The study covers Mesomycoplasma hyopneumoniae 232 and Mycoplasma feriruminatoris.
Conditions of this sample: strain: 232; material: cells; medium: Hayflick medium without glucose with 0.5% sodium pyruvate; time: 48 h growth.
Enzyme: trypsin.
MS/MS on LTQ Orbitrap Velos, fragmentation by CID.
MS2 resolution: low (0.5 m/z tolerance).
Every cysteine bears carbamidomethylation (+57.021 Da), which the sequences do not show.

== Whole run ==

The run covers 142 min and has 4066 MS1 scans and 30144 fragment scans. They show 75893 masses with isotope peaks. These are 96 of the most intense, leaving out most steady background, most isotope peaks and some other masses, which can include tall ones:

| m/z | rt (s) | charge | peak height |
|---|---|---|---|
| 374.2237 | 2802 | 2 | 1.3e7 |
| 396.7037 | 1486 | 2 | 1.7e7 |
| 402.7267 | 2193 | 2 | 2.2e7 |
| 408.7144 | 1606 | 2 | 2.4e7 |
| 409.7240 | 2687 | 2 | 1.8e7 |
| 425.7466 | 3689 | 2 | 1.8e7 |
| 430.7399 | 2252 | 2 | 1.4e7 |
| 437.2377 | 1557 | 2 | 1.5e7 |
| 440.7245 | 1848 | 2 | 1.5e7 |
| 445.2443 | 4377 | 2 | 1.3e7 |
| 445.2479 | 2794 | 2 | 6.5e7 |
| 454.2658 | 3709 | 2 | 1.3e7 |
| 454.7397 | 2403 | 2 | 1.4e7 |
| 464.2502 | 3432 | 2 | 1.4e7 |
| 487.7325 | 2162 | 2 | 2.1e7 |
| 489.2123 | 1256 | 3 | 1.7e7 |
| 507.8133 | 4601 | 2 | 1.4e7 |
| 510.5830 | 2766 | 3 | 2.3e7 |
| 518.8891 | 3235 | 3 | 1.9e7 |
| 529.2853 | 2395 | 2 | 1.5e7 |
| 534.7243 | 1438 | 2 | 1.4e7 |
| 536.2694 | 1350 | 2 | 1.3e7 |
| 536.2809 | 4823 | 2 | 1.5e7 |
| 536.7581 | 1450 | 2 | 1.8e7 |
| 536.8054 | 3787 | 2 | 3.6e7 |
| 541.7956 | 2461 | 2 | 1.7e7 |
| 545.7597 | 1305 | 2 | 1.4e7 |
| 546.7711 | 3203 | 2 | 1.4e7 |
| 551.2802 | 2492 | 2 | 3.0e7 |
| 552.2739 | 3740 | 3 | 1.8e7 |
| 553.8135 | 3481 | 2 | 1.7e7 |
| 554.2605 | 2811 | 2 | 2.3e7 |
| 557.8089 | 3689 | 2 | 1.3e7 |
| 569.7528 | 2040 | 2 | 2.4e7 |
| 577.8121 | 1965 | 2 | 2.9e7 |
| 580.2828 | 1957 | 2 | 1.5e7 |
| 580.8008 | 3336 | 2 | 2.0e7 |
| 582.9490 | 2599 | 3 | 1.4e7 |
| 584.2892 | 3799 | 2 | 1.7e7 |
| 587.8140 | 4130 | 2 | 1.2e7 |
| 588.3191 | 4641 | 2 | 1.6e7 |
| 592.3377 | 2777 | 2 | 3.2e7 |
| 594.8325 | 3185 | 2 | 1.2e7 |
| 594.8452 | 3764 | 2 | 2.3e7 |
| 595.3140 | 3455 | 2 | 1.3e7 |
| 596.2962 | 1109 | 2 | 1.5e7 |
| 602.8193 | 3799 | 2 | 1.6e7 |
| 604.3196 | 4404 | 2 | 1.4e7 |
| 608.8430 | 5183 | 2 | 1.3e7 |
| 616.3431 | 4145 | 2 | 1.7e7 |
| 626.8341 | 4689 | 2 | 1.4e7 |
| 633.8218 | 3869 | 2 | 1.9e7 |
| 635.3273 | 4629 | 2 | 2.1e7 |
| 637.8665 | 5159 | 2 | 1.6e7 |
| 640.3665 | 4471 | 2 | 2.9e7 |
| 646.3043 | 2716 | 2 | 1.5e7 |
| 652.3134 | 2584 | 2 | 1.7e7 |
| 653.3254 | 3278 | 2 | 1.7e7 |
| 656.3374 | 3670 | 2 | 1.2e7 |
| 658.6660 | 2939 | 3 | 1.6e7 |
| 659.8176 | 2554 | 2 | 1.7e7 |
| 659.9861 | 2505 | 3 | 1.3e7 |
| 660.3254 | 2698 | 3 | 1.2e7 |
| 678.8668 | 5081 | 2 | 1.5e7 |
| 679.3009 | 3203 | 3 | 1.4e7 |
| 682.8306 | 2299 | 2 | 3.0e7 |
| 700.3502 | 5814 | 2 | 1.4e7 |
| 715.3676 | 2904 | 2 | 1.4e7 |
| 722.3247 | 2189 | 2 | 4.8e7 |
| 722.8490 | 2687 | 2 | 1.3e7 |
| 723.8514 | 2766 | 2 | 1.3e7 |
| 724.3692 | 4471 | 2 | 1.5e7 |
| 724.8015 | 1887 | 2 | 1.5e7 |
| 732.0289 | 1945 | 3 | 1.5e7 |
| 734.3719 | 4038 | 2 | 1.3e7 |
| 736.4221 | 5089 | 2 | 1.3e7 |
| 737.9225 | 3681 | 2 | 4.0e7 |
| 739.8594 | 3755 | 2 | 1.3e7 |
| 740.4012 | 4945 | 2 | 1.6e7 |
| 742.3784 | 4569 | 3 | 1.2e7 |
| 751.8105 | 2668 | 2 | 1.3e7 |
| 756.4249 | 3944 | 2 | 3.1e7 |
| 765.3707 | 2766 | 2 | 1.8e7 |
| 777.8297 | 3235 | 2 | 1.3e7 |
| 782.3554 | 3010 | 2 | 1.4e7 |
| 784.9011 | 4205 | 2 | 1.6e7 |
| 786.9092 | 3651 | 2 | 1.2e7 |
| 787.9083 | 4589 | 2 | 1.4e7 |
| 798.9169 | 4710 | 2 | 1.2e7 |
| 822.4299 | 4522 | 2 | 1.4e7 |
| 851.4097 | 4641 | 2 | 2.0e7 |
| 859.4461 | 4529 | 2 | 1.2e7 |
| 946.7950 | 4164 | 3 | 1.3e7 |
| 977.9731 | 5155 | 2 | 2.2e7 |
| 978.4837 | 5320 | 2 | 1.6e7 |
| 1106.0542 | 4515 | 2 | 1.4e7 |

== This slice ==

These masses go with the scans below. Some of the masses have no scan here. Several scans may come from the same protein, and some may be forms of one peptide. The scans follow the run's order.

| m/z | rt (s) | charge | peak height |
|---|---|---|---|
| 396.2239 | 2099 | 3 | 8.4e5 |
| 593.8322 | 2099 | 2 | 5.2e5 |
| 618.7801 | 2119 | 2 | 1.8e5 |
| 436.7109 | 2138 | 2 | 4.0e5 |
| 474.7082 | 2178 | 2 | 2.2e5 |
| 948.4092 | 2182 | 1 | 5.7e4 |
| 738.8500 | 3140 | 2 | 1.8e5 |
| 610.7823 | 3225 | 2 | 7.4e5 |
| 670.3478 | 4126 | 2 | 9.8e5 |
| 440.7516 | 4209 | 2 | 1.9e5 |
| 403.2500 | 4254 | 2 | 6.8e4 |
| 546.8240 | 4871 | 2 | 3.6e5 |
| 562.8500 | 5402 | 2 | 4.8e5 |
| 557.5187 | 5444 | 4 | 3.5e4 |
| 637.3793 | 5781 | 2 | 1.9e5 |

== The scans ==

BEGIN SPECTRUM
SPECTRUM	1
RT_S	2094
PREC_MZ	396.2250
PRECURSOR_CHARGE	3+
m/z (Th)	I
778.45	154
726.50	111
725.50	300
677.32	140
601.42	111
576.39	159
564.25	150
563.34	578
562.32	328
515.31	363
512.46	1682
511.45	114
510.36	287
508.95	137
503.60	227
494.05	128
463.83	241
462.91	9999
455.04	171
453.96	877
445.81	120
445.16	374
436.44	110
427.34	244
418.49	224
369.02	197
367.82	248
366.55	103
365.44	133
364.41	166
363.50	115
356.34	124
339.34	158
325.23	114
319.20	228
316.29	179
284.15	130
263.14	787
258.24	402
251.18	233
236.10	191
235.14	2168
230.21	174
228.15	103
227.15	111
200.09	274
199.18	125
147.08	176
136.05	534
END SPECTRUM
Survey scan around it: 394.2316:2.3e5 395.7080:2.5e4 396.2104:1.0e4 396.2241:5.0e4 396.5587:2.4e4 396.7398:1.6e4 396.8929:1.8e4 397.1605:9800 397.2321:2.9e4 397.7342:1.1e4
Fragment ions:
  510.36 y4
  725.50 y6
  427.34 y7^2
  462.91 y8^2
  512.46 y9^2
  263.14 b2
  453.96 y8-H2O^2
  445.16 b4-NH3
  235.14 a2
  511.45 y4 M+1
  726.50 y6 M+1
Peptide call: YVAQNTIIHK
How sure: 0.99

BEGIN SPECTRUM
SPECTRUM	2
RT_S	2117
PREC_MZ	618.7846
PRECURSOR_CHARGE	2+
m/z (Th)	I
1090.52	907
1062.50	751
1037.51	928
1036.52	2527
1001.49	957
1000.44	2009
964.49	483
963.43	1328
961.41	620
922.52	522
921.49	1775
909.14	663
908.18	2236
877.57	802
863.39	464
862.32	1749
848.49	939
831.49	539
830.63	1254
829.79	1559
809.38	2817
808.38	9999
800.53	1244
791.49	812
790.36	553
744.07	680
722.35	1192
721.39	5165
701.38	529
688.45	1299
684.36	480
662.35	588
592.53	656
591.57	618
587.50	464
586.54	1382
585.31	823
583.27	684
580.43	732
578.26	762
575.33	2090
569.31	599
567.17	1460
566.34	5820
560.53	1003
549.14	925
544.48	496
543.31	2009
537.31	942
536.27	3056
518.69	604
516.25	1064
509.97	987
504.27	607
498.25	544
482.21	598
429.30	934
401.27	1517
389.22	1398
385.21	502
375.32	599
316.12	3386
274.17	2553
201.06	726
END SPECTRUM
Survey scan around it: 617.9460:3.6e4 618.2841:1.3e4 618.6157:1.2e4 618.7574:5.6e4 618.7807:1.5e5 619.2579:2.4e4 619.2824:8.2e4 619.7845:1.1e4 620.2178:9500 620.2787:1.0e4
Fragment ions:
  274.17 y2
  389.22 y3
  536.27 y4
  721.39 y6
  808.38 y7
  921.49 y8
  1036.52 y9
  518.69 y9^2
  583.27 y10^2
  201.06 b2
  316.12 b3
  429.30 b4
  516.25 b5
  701.38 b7
  848.49 b8
  963.43 b9
  1062.50 b10
  790.36 y7-H2O
  498.25 b5-H2O
  684.36 b7-NH3
  401.27 a4
  537.31 y4 M+1
  722.35 y6 M+1
  809.38 y7 M+1
  922.52 y8 M+1
  964.49 b9 M+1
  1037.51 y9 M+1
Peptide call: AEDLSNAM[Oxidation]DVR
How sure: 0.90

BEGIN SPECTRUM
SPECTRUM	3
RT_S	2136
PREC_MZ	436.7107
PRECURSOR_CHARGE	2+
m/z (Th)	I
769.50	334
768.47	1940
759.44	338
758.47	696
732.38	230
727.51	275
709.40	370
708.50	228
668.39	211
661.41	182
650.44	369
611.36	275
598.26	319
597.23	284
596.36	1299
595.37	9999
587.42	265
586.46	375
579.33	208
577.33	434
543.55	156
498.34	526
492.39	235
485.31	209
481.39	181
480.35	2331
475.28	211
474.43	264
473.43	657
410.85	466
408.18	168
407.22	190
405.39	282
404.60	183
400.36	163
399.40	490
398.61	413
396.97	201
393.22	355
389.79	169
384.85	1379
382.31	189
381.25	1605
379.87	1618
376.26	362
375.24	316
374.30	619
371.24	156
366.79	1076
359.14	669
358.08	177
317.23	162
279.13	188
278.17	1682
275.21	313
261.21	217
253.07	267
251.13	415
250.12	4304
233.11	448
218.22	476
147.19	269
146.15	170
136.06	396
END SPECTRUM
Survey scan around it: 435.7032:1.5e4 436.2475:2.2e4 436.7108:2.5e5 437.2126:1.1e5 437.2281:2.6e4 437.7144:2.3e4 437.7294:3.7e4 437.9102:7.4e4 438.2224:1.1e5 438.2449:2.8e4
Fragment ions:
  147.19 y1
  218.22 y2
  381.25 y3
  480.35 y4
  595.37 y5
  758.47 y6
  379.87 y6^2
  278.17 b2
  393.22 b3
  492.39 b4
  577.33 y5-H2O
  261.21 b2-NH3
  376.26 b3-NH3
  709.40 b6-NH3
  250.12 a2
  136.06 immonium Y
  382.31 y3 M+1
  481.39 y4 M+1
  596.36 y5 M+1
  759.44 y6 M+1
Peptide call: NYDVYAK
How sure: 0.99

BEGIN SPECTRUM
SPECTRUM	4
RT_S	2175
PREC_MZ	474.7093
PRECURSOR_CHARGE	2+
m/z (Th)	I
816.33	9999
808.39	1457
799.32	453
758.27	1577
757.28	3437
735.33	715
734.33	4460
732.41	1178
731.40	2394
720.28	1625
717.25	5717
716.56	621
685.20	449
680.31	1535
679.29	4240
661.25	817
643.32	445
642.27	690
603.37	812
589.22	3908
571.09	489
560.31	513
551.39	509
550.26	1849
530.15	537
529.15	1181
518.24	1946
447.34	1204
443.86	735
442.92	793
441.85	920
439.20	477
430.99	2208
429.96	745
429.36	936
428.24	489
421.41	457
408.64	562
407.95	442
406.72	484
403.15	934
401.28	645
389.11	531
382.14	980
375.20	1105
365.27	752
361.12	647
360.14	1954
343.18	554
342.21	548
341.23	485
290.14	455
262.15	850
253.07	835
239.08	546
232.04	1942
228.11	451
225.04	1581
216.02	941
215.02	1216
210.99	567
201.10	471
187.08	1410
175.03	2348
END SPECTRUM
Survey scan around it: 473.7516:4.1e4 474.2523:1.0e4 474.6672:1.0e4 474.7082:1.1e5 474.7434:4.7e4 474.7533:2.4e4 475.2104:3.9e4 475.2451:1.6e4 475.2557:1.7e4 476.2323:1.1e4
Fragment ions:
  232.04 y2
  360.14 y3
  560.31 y5
  720.28 y6
  389.11 b3
  518.24 b4
  589.22 b5
  717.25 b6
  816.33 b7
  342.21 y3-H2O
  343.18 y3-NH3
  210.99 b2-H2O
  799.32 b7-NH3
  201.10 a2
Peptide call: DICEAQVN
How sure: 0.99

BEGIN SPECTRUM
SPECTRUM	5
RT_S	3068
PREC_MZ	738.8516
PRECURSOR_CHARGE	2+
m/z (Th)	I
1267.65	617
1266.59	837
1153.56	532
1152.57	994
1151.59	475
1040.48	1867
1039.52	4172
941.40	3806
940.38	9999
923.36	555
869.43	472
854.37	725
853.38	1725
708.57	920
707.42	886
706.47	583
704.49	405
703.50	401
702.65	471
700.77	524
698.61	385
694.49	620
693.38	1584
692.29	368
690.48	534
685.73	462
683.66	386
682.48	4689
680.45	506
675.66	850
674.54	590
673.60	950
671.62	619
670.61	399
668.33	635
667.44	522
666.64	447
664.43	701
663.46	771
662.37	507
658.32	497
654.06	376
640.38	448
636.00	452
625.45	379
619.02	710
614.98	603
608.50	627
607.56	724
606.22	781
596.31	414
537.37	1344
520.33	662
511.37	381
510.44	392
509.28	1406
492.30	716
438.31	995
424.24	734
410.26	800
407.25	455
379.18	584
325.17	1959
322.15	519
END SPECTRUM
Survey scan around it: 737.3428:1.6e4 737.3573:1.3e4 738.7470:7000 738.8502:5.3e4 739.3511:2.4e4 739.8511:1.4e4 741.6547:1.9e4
Fragment ions:
  492.30 y4
  606.22 y5
  693.38 y6
  853.38 y7
  940.38 y8
  1039.52 y9
  1152.57 y10
  1266.59 y11
  682.48 y12^2
  325.17 b3
  438.31 b4
  537.37 b5
  923.36 y8-NH3
  673.60 y12-H2O^2
  520.33 b5-NH3
  410.26 a4
  509.28 a5
  694.49 y6 M+1
  941.40 y8 M+1
  1040.48 y9 M+1
  1153.56 y10 M+1
  1267.65 y11 M+1
Peptide call: LPNLVSCSNCANK
How sure: 0.99

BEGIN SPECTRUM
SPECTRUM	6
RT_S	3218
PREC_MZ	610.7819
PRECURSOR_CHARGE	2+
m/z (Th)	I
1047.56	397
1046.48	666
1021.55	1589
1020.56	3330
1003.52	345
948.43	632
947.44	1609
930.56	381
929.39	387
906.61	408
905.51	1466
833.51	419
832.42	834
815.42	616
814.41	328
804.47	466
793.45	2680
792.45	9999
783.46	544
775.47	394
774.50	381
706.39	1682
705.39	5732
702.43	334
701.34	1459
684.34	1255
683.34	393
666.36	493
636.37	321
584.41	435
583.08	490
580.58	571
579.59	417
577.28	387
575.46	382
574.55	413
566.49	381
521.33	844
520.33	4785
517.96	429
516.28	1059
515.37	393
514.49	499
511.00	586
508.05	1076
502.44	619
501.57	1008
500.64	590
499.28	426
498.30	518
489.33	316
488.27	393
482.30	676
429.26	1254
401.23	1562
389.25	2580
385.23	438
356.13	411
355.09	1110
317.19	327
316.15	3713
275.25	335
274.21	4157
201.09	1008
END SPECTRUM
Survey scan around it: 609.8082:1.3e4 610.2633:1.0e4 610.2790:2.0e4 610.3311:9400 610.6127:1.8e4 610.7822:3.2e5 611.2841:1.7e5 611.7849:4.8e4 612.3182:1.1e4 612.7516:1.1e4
Against scan 2, the neutral mass is about 16.01 Da lighter. Shared peaks include that scan's b2, b3, b4, b5, b7, y2 and y3. Shifted by that mass: scan 2's b8 to 832.42, b9 to 947.44, b10 to 1046.48, y4 to 520.33, y6 to 705.39.
Fragment ions:
  274.21 y2
  389.25 y3
  520.33 y4
  705.39 y6
  792.45 y7
  905.51 y8
  1020.56 y9
  201.09 b2
  316.15 b3
  429.26 b4
  516.28 b5
  701.34 b7
  832.42 b8
  947.44 b9
  1046.48 b10
  774.50 y7-H2O
  775.47 y7-NH3
  1003.52 y9-NH3
  498.30 b5-H2O
  683.34 b7-H2O
  684.34 b7-NH3
  814.41 b8-H2O
  815.42 b8-NH3
  929.39 b9-H2O
  401.23 a4
  488.27 a5
  521.33 y4 M+1
  702.43 b7 M+1
  706.39 y6 M+1
  793.45 y7 M+1
  833.51 b8 M+1
  906.61 y8 M+1
  948.43 b9 M+1
  1021.55 y9 M+1
  1047.56 b10 M+1
Peptide call: AEDLSNAMDVR
How sure: 0.99

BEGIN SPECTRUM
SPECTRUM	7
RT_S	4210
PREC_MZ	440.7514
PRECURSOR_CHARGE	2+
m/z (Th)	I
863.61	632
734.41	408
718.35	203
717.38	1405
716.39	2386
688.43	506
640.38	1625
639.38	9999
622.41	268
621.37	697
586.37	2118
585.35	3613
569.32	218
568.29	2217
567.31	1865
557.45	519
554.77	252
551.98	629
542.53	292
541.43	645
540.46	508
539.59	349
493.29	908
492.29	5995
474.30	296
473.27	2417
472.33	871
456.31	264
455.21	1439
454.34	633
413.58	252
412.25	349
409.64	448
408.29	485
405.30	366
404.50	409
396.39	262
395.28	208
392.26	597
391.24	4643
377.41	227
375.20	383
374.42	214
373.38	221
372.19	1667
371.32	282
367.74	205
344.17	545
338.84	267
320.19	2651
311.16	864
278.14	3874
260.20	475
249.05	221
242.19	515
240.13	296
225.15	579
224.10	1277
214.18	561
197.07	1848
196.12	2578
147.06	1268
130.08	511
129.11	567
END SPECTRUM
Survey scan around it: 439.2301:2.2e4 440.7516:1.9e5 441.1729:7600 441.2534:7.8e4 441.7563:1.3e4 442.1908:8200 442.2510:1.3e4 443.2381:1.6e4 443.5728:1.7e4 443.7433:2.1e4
Fragment ions:
  147.06 y1
  278.14 y2
  391.24 y3
  492.29 y4
  639.38 y5
  320.19 y5^2
  242.19 b2
  129.11 y1-H2O
  260.20 y2-H2O
  621.37 y5-H2O
  311.16 y5-H2O^2
  224.10 b2-H2O
  372.19 b3-NH3
  472.33 b4-H2O
  473.27 b4-NH3
  585.35 b5-H2O
  716.39 b6-H2O
  214.18 a2
  373.38 b3-NH3 M+1
  392.26 y3 M+1
  493.29 y4 M+1
  640.38 y5 M+1
Peptide call: QIFTLMK
How sure: 0.95

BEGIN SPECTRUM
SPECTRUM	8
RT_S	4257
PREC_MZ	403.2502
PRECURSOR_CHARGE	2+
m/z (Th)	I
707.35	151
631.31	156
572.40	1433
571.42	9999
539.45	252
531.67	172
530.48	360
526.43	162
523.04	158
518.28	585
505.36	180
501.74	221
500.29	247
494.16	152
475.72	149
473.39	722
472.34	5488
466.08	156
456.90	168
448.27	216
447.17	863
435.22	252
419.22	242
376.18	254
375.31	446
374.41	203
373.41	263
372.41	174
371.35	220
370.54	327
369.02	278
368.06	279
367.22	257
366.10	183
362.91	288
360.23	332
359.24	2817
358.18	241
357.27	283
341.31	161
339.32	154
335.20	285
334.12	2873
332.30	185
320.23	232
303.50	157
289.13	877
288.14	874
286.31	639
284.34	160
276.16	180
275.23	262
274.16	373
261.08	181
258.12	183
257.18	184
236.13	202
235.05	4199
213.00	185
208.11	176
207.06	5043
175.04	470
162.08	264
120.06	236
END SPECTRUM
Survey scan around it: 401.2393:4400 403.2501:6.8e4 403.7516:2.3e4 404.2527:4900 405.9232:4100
Fragment ions:
  175.04 y1
  288.14 y2
  359.24 y3
  472.34 y4
  571.42 y5
  235.05 b2
  334.12 b3
  447.17 b4
  518.28 b5
  500.29 b5-H2O
  207.06 a2
  419.22 a4
  120.06 immonium F
  360.23 y3 M+1
  448.27 b4 M+1
  473.39 y4 M+1
  572.40 y5 M+1
Peptide call: SFVLAIR
How sure: 0.99

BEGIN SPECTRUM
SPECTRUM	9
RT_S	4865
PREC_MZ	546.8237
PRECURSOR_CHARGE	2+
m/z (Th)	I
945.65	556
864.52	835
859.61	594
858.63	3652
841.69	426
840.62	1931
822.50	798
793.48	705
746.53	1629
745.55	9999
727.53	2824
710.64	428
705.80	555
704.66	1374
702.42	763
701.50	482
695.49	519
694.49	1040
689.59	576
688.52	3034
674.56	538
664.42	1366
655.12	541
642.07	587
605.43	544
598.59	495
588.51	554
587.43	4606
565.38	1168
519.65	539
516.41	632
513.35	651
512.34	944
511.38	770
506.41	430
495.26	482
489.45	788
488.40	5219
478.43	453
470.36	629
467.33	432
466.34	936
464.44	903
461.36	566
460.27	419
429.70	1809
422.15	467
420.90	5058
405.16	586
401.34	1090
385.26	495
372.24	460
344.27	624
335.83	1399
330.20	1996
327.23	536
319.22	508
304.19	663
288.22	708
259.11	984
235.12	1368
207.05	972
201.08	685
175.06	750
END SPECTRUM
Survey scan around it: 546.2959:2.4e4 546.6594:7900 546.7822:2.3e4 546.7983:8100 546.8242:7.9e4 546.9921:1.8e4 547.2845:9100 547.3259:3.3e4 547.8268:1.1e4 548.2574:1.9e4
Fragment ions:
  175.06 y1
  288.22 y2
  401.34 y3
  488.40 y4
  587.43 y5
  688.52 y6
  745.55 y7
  858.63 y8
  429.70 y8^2
  945.65 y9
  235.12 b2
  506.41 b5
  605.43 b6
  470.36 y4-H2O
  335.83 y6-H2O^2
  727.53 y7-H2O
  840.62 y8-H2O
  420.90 y8-H2O^2
  464.44 y9-H2O^2
  330.20 b3-H2O
  207.05 a2
  664.42 a7
  489.45 y4 M+1
  588.51 y5 M+1
  689.59 y6 M+1
  746.53 y7 M+1
  841.69 y8-H2O M+1
  859.61 y8 M+1
Peptide call: FSIGTVSIIR
How sure: 0.99

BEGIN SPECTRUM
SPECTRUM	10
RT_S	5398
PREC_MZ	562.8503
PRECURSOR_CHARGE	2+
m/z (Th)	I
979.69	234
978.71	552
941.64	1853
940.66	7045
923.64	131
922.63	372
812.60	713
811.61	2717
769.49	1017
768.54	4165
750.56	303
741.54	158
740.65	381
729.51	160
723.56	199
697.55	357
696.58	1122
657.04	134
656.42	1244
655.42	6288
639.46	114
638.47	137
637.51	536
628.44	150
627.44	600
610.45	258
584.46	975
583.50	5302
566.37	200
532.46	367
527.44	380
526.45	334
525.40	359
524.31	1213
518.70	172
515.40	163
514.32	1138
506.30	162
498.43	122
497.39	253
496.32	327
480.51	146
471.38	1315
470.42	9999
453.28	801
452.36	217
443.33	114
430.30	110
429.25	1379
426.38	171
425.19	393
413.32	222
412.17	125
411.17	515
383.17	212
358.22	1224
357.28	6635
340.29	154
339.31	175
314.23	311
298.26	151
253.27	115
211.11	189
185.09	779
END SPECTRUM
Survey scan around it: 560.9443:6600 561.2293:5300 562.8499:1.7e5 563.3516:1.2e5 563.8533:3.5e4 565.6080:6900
Fragment ions:
  357.28 y3
  470.42 y4
  583.50 y5
  696.58 y6
  811.61 y7
  940.66 y8
  527.44 y9^2
  185.09 b2
  314.23 b3
  429.25 b4
  655.42 b6
  768.54 b7
  978.71 b9
  452.36 y4-H2O
  922.63 y8-H2O
  411.17 b4-H2O
  524.31 b5-H2O
  637.51 b6-H2O
  750.56 b7-H2O
  514.32 a5
  627.44 a6
  358.22 y3 M+1
  412.17 b4-H2O M+1
  430.30 b4 M+1
  471.38 y4 M+1
  525.40 b5-H2O M+1
  584.46 y5 M+1
  638.47 b6-H2O M+1
  656.42 b6 M+1
  697.55 y6 M+1
  769.49 b7 M+1
  812.60 y7 M+1
  941.64 y8 M+1
  979.69 b9 M+1
Peptide call: AIEDLILPLK
How sure: 0.99

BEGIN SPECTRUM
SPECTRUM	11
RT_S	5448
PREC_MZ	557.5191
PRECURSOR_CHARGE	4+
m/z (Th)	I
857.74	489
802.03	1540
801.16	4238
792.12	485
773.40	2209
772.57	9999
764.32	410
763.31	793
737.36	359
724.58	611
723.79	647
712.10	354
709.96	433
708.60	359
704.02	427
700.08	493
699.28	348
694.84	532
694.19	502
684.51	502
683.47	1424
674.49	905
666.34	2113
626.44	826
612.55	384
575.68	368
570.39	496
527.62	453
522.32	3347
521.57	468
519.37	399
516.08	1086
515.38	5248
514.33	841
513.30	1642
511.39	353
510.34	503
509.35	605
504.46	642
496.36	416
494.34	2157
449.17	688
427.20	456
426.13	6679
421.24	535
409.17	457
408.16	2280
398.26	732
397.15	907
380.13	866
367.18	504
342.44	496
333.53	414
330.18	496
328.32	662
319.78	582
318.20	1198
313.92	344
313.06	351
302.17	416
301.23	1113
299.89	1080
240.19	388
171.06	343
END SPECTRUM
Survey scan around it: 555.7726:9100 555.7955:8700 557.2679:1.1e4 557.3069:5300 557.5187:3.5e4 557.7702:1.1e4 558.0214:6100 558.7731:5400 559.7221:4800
Fragment ions: -
Peptide call: unassigned

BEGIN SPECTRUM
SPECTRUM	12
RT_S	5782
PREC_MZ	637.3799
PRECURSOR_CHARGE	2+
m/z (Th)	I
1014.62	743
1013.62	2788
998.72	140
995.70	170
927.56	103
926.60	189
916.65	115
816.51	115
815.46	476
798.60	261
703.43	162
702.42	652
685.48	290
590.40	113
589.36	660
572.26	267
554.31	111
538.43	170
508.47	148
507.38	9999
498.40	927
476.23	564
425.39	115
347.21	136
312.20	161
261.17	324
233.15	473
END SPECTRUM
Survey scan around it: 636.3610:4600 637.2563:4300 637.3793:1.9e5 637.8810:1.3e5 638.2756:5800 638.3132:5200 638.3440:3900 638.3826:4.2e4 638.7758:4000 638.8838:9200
Fragment ions:
  347.21 y3
  476.23 y4
  589.36 y5
  702.42 y6
  815.46 y7
  1013.62 y9
  507.38 y9^2
  261.17 b2
  685.48 b6
  798.60 b7
  498.40 y9-H2O^2
  554.31 b5-H2O
  233.15 a2
  590.40 y5 M+1
  703.43 y6 M+1
  816.51 y7 M+1
  1014.62 y9 M+1
Peptide call: FIPTLLLEATR
How sure: 0.99

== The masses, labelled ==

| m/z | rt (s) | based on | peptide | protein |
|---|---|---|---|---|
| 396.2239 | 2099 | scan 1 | YVAQNTIIHK | mhp114 |
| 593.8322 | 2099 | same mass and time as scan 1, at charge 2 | YVAQNTIIHK | mhp114 |
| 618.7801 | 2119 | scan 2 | AEDLSNAM[Oxidation]DVR | mhp114 |
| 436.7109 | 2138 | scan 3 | NYDVYAK | mhp114 |
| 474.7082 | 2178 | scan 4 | DICEAQVN | - |
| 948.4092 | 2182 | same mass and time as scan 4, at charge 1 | DICEAQVN | - |
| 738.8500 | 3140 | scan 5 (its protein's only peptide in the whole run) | LPNLVSCSNCANK | rpmF (rests on one peptide) |
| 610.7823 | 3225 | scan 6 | AEDLSNAMDVR | mhp114 |
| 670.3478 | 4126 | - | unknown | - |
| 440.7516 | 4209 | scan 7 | QIFTLMK | mhp114 |
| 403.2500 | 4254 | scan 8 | SFVLAIR | mhp114 |
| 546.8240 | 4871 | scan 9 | FSIGTVSIIR | mhp114 |
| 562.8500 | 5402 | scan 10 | AIEDLILPLK | mhp114 |
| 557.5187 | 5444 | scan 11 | unknown | - |
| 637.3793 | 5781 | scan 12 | FIPTLLLEATR | mhp114 |

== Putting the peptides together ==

- Scans 1, 2, 3, 6, 7, 8, 9, 10 and 12: 8 peptides of ABC transporter permease protein (mhp114, Q601T7, Mesomycoplasma hyopneumoniae). These scans cover residues 8-17, 63-69, 136-152, 175-184, 203-213 and 252-269 of its 320 residues.